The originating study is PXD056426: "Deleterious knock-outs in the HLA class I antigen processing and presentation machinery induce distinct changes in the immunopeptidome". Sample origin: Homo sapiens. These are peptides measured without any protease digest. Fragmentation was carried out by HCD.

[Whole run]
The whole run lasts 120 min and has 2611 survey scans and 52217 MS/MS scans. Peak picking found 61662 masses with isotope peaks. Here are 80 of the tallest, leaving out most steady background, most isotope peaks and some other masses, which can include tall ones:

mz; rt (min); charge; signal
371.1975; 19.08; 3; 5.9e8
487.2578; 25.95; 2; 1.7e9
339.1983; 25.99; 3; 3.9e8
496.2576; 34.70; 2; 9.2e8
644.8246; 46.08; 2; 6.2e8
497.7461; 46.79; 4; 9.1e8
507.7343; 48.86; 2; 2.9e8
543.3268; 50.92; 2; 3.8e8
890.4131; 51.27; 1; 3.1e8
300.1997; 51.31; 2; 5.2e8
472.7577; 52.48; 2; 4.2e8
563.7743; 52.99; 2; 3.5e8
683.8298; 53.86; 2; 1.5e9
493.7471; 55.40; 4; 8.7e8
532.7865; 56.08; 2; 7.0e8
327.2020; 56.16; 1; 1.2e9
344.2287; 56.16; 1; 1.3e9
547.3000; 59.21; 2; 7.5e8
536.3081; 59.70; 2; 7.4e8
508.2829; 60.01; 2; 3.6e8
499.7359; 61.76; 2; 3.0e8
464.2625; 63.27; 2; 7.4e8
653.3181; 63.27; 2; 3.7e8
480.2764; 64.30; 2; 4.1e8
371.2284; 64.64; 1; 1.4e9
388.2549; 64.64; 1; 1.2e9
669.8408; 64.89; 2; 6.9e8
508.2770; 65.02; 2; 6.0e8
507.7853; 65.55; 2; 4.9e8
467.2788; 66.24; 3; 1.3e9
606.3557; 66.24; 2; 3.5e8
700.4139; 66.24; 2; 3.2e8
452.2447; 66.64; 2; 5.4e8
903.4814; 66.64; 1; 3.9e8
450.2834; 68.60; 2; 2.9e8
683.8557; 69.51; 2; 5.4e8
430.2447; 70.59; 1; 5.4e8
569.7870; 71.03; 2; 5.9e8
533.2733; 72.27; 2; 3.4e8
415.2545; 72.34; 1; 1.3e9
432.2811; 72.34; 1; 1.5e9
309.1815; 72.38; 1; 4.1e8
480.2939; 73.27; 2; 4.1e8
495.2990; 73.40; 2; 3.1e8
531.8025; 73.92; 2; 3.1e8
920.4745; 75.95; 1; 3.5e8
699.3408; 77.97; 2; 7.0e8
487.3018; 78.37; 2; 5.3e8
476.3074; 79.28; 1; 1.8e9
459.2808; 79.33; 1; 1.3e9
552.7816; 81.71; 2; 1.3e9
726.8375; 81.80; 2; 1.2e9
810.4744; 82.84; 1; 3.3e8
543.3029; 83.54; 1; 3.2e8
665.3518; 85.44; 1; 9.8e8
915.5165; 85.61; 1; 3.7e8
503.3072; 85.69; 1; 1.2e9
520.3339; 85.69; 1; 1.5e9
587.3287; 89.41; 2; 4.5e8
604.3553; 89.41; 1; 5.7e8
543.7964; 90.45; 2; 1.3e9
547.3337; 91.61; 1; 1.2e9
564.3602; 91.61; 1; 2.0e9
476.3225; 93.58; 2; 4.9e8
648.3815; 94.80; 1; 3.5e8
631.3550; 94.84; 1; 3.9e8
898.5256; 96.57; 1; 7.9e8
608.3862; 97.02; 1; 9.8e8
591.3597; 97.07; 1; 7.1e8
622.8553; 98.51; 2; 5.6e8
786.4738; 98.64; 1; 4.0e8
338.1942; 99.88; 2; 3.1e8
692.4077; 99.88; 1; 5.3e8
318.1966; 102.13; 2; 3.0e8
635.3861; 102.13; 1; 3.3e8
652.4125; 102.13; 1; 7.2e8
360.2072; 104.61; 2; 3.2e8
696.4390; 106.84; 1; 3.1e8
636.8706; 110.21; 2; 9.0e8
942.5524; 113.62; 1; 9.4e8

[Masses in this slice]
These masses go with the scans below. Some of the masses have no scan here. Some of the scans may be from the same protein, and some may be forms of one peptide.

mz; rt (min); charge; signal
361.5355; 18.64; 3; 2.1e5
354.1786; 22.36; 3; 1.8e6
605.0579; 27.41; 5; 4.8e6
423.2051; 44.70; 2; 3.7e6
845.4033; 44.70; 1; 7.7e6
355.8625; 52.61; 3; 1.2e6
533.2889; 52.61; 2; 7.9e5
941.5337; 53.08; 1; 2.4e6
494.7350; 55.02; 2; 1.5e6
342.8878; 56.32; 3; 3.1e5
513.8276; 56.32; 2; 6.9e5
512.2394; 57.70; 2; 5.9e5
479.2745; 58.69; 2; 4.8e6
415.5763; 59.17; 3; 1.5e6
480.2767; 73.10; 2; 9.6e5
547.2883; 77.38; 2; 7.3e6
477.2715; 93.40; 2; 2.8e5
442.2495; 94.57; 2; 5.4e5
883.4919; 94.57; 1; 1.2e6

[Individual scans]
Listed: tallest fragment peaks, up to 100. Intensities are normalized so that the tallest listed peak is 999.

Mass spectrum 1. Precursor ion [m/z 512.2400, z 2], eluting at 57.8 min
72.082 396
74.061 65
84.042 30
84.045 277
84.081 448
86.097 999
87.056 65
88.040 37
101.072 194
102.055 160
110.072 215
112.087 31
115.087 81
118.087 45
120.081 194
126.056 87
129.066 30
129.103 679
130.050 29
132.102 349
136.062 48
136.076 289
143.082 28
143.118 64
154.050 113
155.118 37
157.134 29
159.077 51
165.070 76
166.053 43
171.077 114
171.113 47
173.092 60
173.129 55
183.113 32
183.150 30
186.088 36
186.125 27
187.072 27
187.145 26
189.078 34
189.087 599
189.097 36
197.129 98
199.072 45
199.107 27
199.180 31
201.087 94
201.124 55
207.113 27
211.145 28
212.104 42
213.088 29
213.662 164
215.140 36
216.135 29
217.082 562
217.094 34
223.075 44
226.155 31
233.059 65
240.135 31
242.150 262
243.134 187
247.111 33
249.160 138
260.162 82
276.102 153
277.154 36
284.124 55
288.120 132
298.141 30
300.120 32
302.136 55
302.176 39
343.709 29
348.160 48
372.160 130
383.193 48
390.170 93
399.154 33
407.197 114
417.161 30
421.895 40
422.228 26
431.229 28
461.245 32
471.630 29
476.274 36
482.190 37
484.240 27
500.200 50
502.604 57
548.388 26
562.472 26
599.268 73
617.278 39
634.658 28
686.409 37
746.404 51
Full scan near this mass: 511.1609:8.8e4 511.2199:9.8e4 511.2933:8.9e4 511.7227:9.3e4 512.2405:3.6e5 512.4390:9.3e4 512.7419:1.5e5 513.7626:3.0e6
Possible peptides:
1) SEAETVM(+15.99)QL | almost certain
Protein: Neuron navigator 2 (NAV2, Q8IVL1)
Fragment annotation:
y1: 132.10
y2: 260.16
y3: 407.20
b2: 217.08
b3: 288.12
b4: 417.16
b6: 617.28
y2-H2O: 242.15
y2-NH3: 243.13
y3-NH3: 390.17
b2-H2O: 199.07
b4-H2O: 399.15
b5-H2O: 500.20
b6-H2O: 599.27
a2: 189.09
int. AET-H2O: 284.12
int. AET: 302.14
int. TVM(+15.99): 348.16
imm(V): 72.08
imm(T): 74.06
imm(E-H2O): 84.05
imm(L/I): 86.10
imm(Q): 101.07
imm(E): 102.06

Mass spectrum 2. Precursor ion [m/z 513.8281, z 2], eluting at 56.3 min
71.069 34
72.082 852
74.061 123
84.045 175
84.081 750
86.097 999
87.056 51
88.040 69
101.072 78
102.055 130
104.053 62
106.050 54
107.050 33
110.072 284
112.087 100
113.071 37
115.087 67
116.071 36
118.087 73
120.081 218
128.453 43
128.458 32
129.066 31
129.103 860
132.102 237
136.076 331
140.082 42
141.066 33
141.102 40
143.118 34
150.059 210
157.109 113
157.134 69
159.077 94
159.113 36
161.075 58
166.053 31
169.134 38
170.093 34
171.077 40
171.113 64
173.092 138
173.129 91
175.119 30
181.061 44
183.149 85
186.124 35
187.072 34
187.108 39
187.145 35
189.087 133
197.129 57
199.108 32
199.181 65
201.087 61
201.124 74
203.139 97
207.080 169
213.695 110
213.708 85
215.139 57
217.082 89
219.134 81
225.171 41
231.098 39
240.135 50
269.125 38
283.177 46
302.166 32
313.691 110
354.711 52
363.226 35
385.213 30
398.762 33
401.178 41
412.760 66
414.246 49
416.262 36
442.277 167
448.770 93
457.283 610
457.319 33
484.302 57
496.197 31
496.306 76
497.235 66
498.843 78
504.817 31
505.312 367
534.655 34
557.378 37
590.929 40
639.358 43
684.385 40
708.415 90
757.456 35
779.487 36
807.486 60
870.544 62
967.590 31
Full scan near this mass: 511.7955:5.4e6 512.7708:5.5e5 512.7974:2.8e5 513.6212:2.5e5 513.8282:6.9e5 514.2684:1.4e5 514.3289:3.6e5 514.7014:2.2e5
Possible peptides:
1) RLAERVVAL | almost certain
Protein: Endoribonuclease Dicer (DICER1, Q9UPY3)
Fragment annotation:
y1: 132.10
y2: 203.14
y5: 557.38
y7: 757.46
y8: 870.54
b5²⁺: 313.69
b6²⁺: 363.23
b7²⁺: 412.76
b6-NH3: 708.42
b6-NH3²⁺: 354.71
b7-NH3: 807.49
parent-H2O²⁺: 504.82
parent-NH3²⁺: 505.31
imm(V): 72.08
imm(E-H2O): 84.05
imm(L/I): 86.10
imm(E): 102.06
imm(R-NH3): 112.09

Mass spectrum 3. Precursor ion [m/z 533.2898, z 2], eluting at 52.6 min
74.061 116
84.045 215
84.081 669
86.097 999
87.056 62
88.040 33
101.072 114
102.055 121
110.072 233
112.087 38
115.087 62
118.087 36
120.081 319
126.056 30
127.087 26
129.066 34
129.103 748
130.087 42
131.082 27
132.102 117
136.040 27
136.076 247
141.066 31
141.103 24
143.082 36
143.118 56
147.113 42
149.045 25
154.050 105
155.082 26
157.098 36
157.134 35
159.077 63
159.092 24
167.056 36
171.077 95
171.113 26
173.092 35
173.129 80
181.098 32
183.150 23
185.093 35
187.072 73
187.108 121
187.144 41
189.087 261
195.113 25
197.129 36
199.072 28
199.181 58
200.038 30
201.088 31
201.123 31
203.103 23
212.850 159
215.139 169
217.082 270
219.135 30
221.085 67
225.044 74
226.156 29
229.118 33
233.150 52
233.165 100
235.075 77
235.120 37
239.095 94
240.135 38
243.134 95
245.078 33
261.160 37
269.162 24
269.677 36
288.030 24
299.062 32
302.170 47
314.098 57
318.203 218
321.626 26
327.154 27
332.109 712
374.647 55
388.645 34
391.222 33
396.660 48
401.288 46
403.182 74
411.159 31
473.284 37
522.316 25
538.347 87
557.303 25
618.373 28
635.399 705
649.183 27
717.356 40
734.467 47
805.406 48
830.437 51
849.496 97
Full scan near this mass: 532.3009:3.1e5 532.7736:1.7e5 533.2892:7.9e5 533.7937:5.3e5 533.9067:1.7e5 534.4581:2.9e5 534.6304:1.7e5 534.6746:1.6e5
Possible peptides:
1) SEDVPHRLL | almost certain
Protein: Integrator complex subunit 6 (INTS6, Q9UL03)
Fragment annotation:
y1: 132.10
y3: 401.29
y4: 538.35
y4²⁺: 269.68
y5: 635.40
y5²⁺: 318.20
y6: 734.47
y7: 849.50
b2: 217.08
b3: 332.11
y4-NH3²⁺: 261.16
y5-NH3: 618.37
b2-H2O: 199.07
b3-H2O: 314.10
a2: 189.09
int. PHR: 391.22
imm(E-H2O): 84.05
imm(L/I): 86.10
imm(D): 88.04
imm(E): 102.06
imm(H): 110.07
imm(R-NH3): 112.09

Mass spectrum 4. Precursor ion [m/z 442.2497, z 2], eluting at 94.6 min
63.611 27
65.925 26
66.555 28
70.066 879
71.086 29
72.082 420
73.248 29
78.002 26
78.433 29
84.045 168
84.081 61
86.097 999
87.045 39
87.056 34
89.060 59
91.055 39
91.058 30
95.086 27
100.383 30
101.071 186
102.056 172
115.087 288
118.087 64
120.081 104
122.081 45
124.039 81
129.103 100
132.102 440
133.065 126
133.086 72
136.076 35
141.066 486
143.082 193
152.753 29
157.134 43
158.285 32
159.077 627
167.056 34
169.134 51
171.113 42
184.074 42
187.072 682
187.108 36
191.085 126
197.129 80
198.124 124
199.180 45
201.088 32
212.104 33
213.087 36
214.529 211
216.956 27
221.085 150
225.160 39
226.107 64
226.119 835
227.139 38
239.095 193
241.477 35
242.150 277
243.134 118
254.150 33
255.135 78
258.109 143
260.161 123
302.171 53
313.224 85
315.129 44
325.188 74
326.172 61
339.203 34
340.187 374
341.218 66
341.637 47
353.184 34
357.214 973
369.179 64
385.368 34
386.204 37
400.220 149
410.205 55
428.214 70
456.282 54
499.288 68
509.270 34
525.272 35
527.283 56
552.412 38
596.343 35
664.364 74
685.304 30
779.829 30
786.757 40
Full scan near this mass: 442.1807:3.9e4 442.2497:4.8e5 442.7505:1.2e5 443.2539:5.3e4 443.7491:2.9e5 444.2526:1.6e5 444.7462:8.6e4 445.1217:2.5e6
Possible peptides:
1) GEAGLVPQL | almost certain
Protein: tRNA (34-2'-O)-methyltransferase regulator WDR6 (WDR6, Q9NNW5)
Fragment annotation:
y1: 132.10
y2: 260.16
y3: 357.21
y4: 456.28
b2: 187.07
b3: 258.11
b4: 315.13
b5: 428.21
b6: 527.28
y2-H2O: 242.15
y2-NH3: 243.13
y3-H2O: 339.20
y3-NH3: 340.19
b5-H2O: 410.21
b6-H2O: 509.27
a2: 159.08
a5: 400.22
a6: 499.29
int. VP-CO: 169.13
int. GL: 171.11
int. VP: 197.13
int. PQ-CO: 198.12
int. EA: 201.09
int. PQ: 226.12
int. VPQ: 325.19
int. AGLV: 341.22
imm(P): 70.07
imm(V): 72.08
imm(E-H2O): 84.05
imm(L/I): 86.10
imm(Q): 101.07
imm(E): 102.06

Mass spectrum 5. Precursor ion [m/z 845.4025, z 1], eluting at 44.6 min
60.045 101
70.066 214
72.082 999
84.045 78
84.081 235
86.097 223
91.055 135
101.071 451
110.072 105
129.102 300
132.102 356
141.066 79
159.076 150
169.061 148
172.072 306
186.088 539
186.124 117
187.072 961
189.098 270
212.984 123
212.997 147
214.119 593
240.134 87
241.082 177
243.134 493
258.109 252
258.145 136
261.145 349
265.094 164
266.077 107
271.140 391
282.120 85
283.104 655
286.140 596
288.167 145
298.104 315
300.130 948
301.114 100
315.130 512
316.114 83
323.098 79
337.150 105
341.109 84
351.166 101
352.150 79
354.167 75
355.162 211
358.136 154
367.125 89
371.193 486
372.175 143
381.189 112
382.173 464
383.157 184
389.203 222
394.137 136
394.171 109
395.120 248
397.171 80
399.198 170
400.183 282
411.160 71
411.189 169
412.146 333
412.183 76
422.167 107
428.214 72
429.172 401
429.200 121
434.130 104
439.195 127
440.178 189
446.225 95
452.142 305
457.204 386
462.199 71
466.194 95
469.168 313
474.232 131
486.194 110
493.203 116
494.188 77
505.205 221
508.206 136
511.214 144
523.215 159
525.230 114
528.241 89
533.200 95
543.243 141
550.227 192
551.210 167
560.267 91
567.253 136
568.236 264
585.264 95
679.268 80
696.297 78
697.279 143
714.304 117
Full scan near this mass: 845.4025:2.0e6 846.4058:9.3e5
Possible peptides:
1) GEVNGQEL | almost certain
Protein: Peroxynitrite isomerase THAP4 (THAP4, Q8WY91)
Fragment annotation:
y1: 132.10
y2: 261.15
y3: 389.20
y4: 446.23
y5: 560.27
b2: 187.07
b3: 286.14
b4: 400.18
b5: 457.20
b6: 585.26
b7: 714.30
y2-H2O: 243.13
y3-H2O: 371.19
y4-H2O: 428.21
y4-NH3: 429.20
y5-NH3: 543.24
b4-H2O: 382.17
b4-NH3: 383.16
b5-H2O: 439.20
b5-NH3: 440.18
b6-H2O: 567.25
b6-NH3: 568.24
b7-H2O: 696.30
b7-NH3: 697.28
a2: 159.08
a3: 258.15
int. VNG: 271.14
int. NGQ: 300.13
int. GQE: 315.13
int. VNGQ: 399.20
int. NGQE: 429.17
imm(V): 72.08
imm(E-H2O): 84.05
imm(L/I): 86.10
imm(Q): 101.07

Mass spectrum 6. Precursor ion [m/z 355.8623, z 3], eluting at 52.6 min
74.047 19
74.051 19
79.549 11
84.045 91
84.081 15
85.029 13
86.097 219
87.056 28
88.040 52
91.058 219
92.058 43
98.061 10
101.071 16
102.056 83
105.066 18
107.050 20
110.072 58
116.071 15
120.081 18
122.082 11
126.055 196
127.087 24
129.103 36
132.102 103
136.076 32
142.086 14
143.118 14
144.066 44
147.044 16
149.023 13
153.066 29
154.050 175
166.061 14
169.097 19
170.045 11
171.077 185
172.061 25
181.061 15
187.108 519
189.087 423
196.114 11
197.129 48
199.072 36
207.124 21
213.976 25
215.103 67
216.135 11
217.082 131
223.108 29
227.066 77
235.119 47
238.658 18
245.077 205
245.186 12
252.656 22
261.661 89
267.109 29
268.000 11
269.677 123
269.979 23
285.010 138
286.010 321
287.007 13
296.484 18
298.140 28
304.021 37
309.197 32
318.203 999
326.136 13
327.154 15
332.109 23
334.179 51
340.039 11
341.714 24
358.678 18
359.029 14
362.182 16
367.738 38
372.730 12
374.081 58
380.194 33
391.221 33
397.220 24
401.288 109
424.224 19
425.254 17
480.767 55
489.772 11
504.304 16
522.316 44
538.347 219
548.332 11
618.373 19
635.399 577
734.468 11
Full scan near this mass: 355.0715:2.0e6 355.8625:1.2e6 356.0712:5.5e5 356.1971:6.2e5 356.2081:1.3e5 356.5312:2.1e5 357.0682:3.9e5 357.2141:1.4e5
Same neutral mass as scan 3, at another charge and at about the same time. Shared peaks include scan 3's b3, y1, y3, y4, y4²⁺, y5, y5²⁺ and y6.
Possible peptides:
1) SEDVPHRLL | almost certain
Protein: Integrator complex subunit 6 (INTS6, Q9UL03)
Fragment annotation:
y1: 132.10
y2: 245.19
y3: 401.29
y4: 538.35
y4²⁺: 269.68
y5: 635.40
y5²⁺: 318.20
y6: 734.47
y6²⁺: 367.74
y7²⁺: 425.25
y8²⁺: 489.77
b2: 217.08
b3: 332.11
y5-NH3: 618.37
y8-H2O²⁺: 480.77
b2-H2O: 199.07
a2: 189.09
int. DV-CO: 187.11
int. VP: 197.13
int. PH-CO: 207.12
int. DV: 215.10
int. ED-H2O: 227.07
int. PH: 235.12
int. ED: 245.08
int. PHR: 391.22
int. PHRL: 504.30
imm(E-H2O): 84.05
imm(L/I): 86.10
imm(D): 88.04
imm(E): 102.06
imm(H): 110.07

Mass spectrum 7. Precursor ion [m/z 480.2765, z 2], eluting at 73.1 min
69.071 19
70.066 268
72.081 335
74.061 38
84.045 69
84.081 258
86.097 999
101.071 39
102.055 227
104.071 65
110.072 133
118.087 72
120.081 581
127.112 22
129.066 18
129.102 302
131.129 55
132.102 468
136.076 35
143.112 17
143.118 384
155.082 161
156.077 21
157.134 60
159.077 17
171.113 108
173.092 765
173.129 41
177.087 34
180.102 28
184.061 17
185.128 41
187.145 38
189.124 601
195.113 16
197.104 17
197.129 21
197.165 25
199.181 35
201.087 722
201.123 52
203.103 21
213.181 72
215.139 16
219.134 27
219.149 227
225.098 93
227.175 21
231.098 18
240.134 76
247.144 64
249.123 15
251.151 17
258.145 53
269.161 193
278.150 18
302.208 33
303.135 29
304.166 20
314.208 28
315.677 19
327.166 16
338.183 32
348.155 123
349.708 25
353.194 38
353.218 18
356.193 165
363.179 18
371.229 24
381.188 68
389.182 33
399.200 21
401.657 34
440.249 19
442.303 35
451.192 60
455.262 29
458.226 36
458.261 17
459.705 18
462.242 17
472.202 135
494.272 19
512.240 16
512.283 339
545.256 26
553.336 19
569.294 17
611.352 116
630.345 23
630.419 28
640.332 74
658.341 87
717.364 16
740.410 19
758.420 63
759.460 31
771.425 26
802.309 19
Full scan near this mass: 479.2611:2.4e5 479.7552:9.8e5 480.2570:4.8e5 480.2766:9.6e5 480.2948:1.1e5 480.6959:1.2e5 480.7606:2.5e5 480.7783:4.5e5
Possible peptides:
1) AEEKSLIGL | almost certain
Protein: UNC93-like protein MFSD11 (MFSD11, O43934)
Fragment annotation:
y1: 132.10
y2: 189.12
y3: 302.21
y6: 630.42
y7: 759.46
b2: 201.09
b4: 458.23
b5: 545.26
b6: 658.34
b7: 771.43
y2-H2O: 171.11
y7-H2O²⁺: 371.23
b6-H2O: 640.33
a2: 173.09
a6: 630.35
int. SLI: 314.21
int. KSLI: 442.30
int. EKSL: 458.26
imm(E-H2O): 84.05
imm(K-NH3): 84.08
imm(L/I): 86.10
imm(E): 102.06

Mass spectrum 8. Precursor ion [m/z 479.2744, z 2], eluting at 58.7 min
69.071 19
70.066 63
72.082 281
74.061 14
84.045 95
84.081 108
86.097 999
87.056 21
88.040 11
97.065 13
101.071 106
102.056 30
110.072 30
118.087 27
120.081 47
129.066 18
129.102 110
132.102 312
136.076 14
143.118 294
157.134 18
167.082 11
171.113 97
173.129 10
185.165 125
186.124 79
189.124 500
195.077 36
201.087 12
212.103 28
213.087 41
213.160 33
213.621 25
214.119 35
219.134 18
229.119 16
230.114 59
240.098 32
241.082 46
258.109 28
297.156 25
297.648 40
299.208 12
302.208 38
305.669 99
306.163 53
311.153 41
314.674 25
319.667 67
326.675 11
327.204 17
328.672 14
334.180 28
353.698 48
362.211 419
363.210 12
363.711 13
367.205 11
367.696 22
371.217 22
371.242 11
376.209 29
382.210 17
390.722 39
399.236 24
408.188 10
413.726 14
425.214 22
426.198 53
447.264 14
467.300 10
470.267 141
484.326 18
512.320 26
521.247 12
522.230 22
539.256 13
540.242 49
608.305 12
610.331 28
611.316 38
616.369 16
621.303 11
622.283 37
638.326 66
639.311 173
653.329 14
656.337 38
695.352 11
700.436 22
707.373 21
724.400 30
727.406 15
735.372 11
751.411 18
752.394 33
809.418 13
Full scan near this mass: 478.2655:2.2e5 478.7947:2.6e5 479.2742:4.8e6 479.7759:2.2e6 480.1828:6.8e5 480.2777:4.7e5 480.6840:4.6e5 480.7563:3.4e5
Possible peptides:
1) QEGKNVIGL | almost certain
Protein: Transgelin-2 (TAGLN2, P37802)
Fragment annotation:
y1: 132.10
y2: 189.12
y3: 302.21
y7: 700.44
b2: 258.11
b6: 656.34
b6²⁺: 328.67
b8²⁺: 413.73
y2-H2O: 171.11
b2-H2O: 240.10
b2-NH3: 241.08
b4-H2O: 425.21
b4-NH3: 426.20
b5-H2O: 539.26
b5-NH3: 540.24
b6-H2O: 638.33
b6-NH3: 639.31
b6-H2O²⁺: 319.67
b7-H2O: 751.41
b7-NH3: 752.39
b7-H2O²⁺: 376.21
b8-NH3: 809.42
a1: 101.07
a2: 230.11
parent-H2O²⁺: 470.27
int. VI-CO: 185.17
int. GK: 186.12
int. VI: 213.16
int. NV: 214.12
int. NVI: 327.20
int. GKNV: 399.24
imm(V): 72.08
imm(E-H2O): 84.05
imm(K-NH3): 84.08
imm(L/I): 86.10
imm(N): 87.06
imm(E): 102.06

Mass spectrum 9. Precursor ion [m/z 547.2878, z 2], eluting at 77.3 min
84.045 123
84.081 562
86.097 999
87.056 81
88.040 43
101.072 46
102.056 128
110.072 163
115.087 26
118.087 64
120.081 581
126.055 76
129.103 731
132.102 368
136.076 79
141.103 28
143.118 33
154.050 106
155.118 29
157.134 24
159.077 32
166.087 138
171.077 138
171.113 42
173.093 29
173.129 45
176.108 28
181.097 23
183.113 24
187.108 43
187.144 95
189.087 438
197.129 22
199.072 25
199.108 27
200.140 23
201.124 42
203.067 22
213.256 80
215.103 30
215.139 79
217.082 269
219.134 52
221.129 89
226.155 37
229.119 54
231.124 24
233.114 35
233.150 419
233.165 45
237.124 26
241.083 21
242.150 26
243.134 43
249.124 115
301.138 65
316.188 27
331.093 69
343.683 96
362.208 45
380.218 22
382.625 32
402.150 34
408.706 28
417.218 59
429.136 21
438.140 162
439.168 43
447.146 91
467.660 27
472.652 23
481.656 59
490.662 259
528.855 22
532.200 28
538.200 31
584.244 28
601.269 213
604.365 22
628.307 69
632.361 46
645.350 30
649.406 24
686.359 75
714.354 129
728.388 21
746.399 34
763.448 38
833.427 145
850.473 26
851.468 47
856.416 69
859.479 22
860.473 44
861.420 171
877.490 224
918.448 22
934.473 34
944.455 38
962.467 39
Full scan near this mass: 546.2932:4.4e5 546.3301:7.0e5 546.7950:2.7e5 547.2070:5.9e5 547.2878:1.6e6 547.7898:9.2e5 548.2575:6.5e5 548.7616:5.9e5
Possible peptides:
1) SENNRIFTL | almost certain
Protein: Adenosine kinase (ADK, P55263)
Fragment annotation:
y1: 132.10
y2: 233.15
y3: 380.22
y5: 649.41
y6: 763.45
y7: 877.49
b2: 217.08
b5: 601.27
b5²⁺: 301.14
b6: 714.35
b7: 861.42
b8: 962.47
y2-H2O: 215.14
y3-H2O: 362.21
y7-H2O: 859.48
b2-H2O: 199.07
b5-NH3: 584.24
b8-H2O: 944.46
a2: 189.09
a6: 686.36
a7: 833.43
a8: 934.47
int. FT-CO: 221.13
int. FT: 249.12
imm(E-H2O): 84.05
imm(L/I): 86.10
imm(N): 87.06
imm(E): 102.06
imm(F): 120.08

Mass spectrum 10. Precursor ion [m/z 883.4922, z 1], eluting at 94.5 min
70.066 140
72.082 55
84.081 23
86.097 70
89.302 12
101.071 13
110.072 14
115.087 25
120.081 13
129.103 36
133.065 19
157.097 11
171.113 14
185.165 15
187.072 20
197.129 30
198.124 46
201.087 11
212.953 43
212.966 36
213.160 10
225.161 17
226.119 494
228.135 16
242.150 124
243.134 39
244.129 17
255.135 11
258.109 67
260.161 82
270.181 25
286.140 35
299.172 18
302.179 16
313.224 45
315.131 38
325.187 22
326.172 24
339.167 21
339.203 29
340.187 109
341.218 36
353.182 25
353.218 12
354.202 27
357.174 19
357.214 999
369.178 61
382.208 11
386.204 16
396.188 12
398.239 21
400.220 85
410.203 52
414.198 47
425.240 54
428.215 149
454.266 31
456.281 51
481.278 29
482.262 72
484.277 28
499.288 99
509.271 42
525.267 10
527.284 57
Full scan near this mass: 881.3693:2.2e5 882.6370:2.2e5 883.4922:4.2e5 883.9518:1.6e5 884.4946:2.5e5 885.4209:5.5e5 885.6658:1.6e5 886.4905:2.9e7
The same neutral mass as scan 4, in a different charge state and at about the same time. Recurring here: that scan's b2, b3, b4, b5, b6, y2, y3 and y4.
Possible peptides:
1) GEAGLVPQL | almost certain
Protein: tRNA (34-2'-O)-methyltransferase regulator WDR6 (WDR6, Q9NNW5)
Fragment annotation:
y2: 260.16
y3: 357.21
y4: 456.28
b2: 187.07
b3: 258.11
b4: 315.13
b5: 428.22
b6: 527.28
y2-H2O: 242.15
y3-H2O: 339.20
b5-H2O: 410.20
b6-H2O: 509.27
a5: 400.22
a6: 499.29
int. GL: 171.11
int. LV-CO: 185.17
int. VP: 197.13
int. PQ-CO: 198.12
int. EA: 201.09
int. LV: 213.16
int. PQ: 226.12
int. GLV: 270.18
int. VPQ: 325.19
int. AGLV: 341.22
imm(P): 70.07
imm(V): 72.08
imm(L/I): 86.10
imm(Q): 101.07

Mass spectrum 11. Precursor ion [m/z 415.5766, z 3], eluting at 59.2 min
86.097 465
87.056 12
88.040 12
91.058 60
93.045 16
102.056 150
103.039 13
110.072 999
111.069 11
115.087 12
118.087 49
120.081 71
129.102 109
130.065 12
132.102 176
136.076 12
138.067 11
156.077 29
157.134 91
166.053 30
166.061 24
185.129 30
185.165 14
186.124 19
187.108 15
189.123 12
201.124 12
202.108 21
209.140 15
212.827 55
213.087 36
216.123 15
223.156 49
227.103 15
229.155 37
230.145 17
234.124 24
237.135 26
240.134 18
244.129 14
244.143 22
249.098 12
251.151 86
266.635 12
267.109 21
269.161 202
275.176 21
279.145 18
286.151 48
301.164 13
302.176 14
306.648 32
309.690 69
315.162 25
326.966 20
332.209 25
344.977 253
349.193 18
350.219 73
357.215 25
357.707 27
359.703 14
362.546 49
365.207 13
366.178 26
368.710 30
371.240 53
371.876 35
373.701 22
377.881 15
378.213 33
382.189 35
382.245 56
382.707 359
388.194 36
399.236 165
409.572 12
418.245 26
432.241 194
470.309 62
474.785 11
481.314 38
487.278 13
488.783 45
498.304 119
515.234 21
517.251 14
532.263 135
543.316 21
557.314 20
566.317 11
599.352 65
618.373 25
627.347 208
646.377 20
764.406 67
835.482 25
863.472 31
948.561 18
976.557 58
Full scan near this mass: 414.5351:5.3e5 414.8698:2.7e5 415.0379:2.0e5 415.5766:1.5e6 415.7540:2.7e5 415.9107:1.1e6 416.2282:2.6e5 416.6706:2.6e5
Possible peptides:
1) REIVEHVIHL | almost certain
Protein: Hydroxylysine kinase (HYKK, A2RU49)
Fragment annotation:
y1: 132.10
y2: 269.16
y3: 382.25
y4: 481.31
y5: 618.37
y5²⁺: 309.69
b2: 286.15
b3: 399.24
b4: 498.30
b5: 627.35
b6: 764.41
b6²⁺: 382.71
b7: 863.47
b7²⁺: 432.24
b8: 976.56
b8²⁺: 488.78
b9²⁺: 557.31
y2-H2O: 251.15
y6-H2O²⁺: 365.21
b6-H2O²⁺: 373.70
a3: 371.24
a4: 470.31
a5: 599.35
a7: 835.48
a8: 948.56
parent-H2O³⁺: 409.57
int. HV-CO: 209.14
int. HV: 237.14
int. EH-H2O: 249.10
int. EH: 267.11
int. HVI: 350.22
int. VEH: 366.18
int. HVIH: 487.28
imm(L/I): 86.10
imm(E): 102.06
imm(H): 110.07

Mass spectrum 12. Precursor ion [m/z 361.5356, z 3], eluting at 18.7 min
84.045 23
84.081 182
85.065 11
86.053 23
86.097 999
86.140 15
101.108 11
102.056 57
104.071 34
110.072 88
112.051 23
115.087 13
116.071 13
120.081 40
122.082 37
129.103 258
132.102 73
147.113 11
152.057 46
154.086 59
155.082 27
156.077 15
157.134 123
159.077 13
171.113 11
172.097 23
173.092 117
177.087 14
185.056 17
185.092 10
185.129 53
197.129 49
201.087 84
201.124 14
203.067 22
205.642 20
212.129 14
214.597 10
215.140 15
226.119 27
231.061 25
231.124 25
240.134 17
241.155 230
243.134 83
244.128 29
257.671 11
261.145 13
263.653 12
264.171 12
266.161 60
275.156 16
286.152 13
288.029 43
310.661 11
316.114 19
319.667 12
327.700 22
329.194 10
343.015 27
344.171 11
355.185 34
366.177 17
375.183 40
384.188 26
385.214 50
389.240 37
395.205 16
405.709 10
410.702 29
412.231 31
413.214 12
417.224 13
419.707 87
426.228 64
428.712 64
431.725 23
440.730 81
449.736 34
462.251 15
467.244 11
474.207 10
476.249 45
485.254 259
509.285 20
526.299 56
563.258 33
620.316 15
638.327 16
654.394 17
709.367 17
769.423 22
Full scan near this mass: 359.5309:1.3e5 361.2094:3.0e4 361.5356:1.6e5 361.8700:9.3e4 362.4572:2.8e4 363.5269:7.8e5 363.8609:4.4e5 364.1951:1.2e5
Possible peptides:
1) LAEDKHKEL | almost certain
Protein: Adenosine kinase (ADK, P55263)
Fragment annotation:
y1: 132.10
y2: 261.15
y3: 389.24
y4: 526.30
y4²⁺: 263.65
y5: 654.39
y5²⁺: 327.70
y6: 769.42
y6²⁺: 385.21
y7²⁺: 449.74
y8²⁺: 485.25
b2: 185.13
b8²⁺: 476.25
y2-H2O: 243.13
y7-H2O²⁺: 440.73
b8-H2O²⁺: 467.24
a2: 157.13
int. AE-CO: 173.09
int. AE: 201.09
int. DK: 244.13
int. KH: 266.16
int. AED: 316.11
int. HKE: 395.21
int. DKHK: 509.29
imm(E-H2O): 84.05
imm(K-NH3): 84.08
imm(L/I): 86.10
imm(K): 101.11
imm(E): 102.06
imm(H): 110.07

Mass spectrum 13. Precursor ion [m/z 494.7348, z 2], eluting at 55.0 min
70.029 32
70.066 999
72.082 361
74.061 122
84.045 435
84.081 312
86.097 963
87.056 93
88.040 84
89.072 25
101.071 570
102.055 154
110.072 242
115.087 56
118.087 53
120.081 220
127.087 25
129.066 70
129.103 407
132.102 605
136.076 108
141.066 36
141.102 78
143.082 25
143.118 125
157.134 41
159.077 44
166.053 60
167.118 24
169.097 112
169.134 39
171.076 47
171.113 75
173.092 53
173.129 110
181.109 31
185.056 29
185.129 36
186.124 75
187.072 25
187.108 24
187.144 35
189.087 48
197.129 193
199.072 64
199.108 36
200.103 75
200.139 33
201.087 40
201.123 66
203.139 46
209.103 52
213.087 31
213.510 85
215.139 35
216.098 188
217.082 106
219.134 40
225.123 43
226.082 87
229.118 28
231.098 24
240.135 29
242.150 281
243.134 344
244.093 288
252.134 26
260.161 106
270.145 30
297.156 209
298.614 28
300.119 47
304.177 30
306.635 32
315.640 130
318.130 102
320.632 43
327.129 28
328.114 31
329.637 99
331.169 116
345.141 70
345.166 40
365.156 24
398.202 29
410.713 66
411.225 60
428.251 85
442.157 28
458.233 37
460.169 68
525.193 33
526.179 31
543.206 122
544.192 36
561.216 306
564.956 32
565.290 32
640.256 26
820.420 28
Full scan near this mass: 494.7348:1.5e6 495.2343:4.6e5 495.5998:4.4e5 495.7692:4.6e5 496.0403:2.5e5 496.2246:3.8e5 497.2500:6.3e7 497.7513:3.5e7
Possible peptides:
1) NETDTPAQL | almost certain
Protein: Small ubiquitin-related modifier 2 (SUMO2, P61956) (or a close relative)
Fragment annotation:
y1: 132.10
y2: 260.16
y4: 428.25
b2: 244.09
b3: 345.14
b4: 460.17
b5: 561.22
y2-H2O: 242.15
y2-NH3: 243.13
y4-NH3: 411.23
b2-H2O: 226.08
b3-H2O: 327.13
b3-NH3: 328.11
b4-H2O: 442.16
b5-H2O: 543.21
b5-NH3: 544.19
b6-H2O: 640.26
a1: 87.06
a2: 216.10
int. TPA-H2O: 252.13
int. TPA: 270.15
int. PAQ: 297.16
int. TDT-H2O: 300.12
int. TDT: 318.13
int. TPAQ: 398.20
imm(P): 70.07
imm(T): 74.06
imm(E-H2O): 84.05
imm(L/I): 86.10
imm(D): 88.04
imm(Q): 101.07
imm(E): 102.06

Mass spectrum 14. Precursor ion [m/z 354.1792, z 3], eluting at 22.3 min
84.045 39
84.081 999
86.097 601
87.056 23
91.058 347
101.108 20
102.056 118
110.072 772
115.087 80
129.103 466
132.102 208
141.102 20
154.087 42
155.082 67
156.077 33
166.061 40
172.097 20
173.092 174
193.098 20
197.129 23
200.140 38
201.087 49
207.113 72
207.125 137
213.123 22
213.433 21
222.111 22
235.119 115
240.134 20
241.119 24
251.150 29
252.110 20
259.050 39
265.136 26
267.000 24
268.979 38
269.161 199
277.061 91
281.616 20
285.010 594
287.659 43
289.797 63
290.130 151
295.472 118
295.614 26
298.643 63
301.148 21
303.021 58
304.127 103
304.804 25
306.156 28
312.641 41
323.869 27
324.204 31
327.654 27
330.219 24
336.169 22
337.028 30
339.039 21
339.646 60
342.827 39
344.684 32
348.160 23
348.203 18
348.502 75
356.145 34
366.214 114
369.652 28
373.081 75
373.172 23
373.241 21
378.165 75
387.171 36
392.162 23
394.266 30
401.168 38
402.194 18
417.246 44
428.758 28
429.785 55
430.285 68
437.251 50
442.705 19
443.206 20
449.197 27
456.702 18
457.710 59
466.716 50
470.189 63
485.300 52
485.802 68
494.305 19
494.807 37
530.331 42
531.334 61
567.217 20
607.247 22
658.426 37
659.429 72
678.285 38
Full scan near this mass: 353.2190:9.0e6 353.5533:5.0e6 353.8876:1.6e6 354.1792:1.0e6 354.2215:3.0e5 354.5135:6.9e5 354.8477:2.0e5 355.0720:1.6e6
Possible peptides:
1) KEDNHAPHL | almost certain
Protein: Myotubularin-related protein 13 (SBF2, Q86WG5)
Fragment annotation:
y1: 132.10
y2: 269.16
y3: 366.21
y4: 437.25
y5²⁺: 287.66
y6²⁺: 344.68
y7²⁺: 402.19
y8²⁺: 466.72
b3: 373.17
b5²⁺: 312.64
b6²⁺: 348.16
y2-H2O: 251.15
y3-H2O: 348.20
y6-NH3²⁺: 336.17
y8-H2O²⁺: 457.71
b2-H2O: 240.13
b2-NH3: 241.12
b3-NH3: 356.15
b4-NH3: 470.19
b5-NH3: 607.25
b5-NH3²⁺: 304.13
b6-NH3: 678.29
b6-NH3²⁺: 339.65
b8-NH3²⁺: 456.70
a1: 101.11
parent-NH3³⁺: 348.50
int. HAP: 306.16
imm(E-H2O): 84.05
imm(K-NH3): 84.08
imm(L/I): 86.10
imm(N): 87.06
imm(E): 102.06
imm(H): 110.07

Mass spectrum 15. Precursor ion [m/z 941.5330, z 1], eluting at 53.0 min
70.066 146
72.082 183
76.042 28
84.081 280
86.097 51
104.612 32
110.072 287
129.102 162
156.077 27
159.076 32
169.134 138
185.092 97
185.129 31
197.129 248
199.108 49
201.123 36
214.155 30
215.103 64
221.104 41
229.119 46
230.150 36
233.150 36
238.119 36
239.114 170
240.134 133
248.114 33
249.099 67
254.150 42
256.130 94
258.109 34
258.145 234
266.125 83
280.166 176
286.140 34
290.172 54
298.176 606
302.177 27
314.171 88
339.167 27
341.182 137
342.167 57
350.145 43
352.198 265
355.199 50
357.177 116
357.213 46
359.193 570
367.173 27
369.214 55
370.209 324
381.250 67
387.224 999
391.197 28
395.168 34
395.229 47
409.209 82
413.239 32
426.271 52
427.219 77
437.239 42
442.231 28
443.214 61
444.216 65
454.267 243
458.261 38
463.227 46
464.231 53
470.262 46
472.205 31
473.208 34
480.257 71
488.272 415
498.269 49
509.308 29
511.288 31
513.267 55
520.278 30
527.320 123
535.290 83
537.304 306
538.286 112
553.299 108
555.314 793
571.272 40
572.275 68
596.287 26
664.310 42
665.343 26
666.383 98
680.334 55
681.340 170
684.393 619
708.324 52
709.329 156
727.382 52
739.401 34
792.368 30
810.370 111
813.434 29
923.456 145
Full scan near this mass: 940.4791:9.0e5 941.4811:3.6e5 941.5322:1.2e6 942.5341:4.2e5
Possible peptides:
1) KEPVTPSAL | almost certain
Protein: Aurora kinase B (AURKB, Q96GD4)
Fragment annotation:
y3: 290.17
y4: 387.22
y5: 488.27
y7: 684.39
y8: 813.43
b2: 258.15
b3: 355.20
b4: 454.27
b5: 555.31
b7: 739.40
y2-H2O: 185.13
y4-H2O: 369.21
y5-H2O: 470.26
y7-H2O: 666.38
b4-NH3: 437.24
b5-H2O: 537.30
b5-NH3: 538.29
a2: 230.15
a4: 426.27
a5: 527.32
int. PSA-H2O: 238.12
int. PSA: 256.13
int. PVT-H2O: 280.17
int. TPS: 286.14
int. PVT: 298.18
int. TPSA: 357.18
int. PVTP: 395.23
int. EPVT: 427.22
int. PVTPSA: 553.30
imm(P): 70.07
imm(V): 72.08
imm(K-NH3): 84.08
imm(L/I): 86.10

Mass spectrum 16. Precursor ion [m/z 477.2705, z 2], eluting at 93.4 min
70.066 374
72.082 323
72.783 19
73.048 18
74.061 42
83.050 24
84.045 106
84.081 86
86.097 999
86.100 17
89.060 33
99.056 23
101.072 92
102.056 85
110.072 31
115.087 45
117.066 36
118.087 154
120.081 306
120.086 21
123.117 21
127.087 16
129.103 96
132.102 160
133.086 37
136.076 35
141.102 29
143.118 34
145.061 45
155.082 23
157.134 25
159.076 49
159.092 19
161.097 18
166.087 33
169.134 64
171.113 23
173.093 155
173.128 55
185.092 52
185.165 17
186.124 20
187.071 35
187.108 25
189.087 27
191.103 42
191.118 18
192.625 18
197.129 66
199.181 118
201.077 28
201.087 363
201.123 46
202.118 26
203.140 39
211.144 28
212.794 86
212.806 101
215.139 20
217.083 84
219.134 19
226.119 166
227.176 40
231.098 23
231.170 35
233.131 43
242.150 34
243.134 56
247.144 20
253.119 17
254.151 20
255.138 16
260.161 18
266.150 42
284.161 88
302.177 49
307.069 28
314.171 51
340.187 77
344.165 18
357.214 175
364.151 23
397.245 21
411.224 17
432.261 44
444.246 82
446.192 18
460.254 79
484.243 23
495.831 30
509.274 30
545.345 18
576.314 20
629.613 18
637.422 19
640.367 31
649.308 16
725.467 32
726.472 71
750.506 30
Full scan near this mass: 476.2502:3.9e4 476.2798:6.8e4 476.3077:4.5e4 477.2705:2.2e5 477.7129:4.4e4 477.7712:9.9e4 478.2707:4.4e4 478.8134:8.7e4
Possible peptides:
1) AELPVSPQL | almost certain
Protein: Hydroxylysine kinase (HYKK, A2RU49)
Fragment annotation:
y1: 132.10
y2: 260.16
y3: 357.21
y4: 444.25
y6: 640.37
b2: 201.09
b3: 314.17
b4: 411.22
y2-H2O: 242.15
y2-NH3: 243.13
y3-NH3: 340.19
a2: 173.09
int. PV-CO: 169.13
int. SP: 185.09
int. VS: 187.11
int. PV: 197.13
int. LP: 211.14
int. PQ: 226.12
int. PVS-H2O: 266.15
int. PVS: 284.16
int. LPVS: 397.25
int. PVSPQ: 509.27
imm(P): 70.07
imm(V): 72.08
imm(E-H2O): 84.05
imm(L/I): 86.10
imm(Q): 101.07
imm(E): 102.06

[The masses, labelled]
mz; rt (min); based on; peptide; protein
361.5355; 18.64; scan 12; LAEDKHKEL; ADK
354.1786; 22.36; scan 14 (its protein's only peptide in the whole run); KEDNHAPHL; SBF2 (rests on one peptide)
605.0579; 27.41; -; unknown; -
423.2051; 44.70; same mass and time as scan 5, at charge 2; GEVNGQEL; THAP4
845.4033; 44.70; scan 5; GEVNGQEL; THAP4
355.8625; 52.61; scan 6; SEDVPHRLL; INTS6
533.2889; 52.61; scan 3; SEDVPHRLL; INTS6
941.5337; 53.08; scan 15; KEPVTPSAL; AURKB
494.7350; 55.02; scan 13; NETDTPAQL; SUMO2 (or a close relative)
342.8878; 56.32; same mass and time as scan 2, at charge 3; RLAERVVAL; DICER1
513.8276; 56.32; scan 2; RLAERVVAL; DICER1
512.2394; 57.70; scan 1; SEAETVM(+15.99)QL; NAV2
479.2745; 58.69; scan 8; QEGKNVIGL; TAGLN2
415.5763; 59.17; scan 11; REIVEHVIHL; HYKK
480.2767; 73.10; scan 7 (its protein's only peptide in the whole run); AEEKSLIGL; MFSD11 (rests on one peptide)
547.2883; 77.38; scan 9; SENNRIFTL; ADK
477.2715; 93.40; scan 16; AELPVSPQL; HYKK
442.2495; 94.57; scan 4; GEAGLVPQL; WDR6
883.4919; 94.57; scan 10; GEAGLVPQL; WDR6

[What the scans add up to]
- Scans 9 and 12: 2 peptides of Adenosine kinase (ADK, P55263). These scans cover residues 57-65 and 204-212 of its 362 residues.
- Scans 11 and 16: 2 peptides of Hydroxylysine kinase (HYKK, A2RU49). These scans cover residues 135-143 and 197-206 of its 373 residues.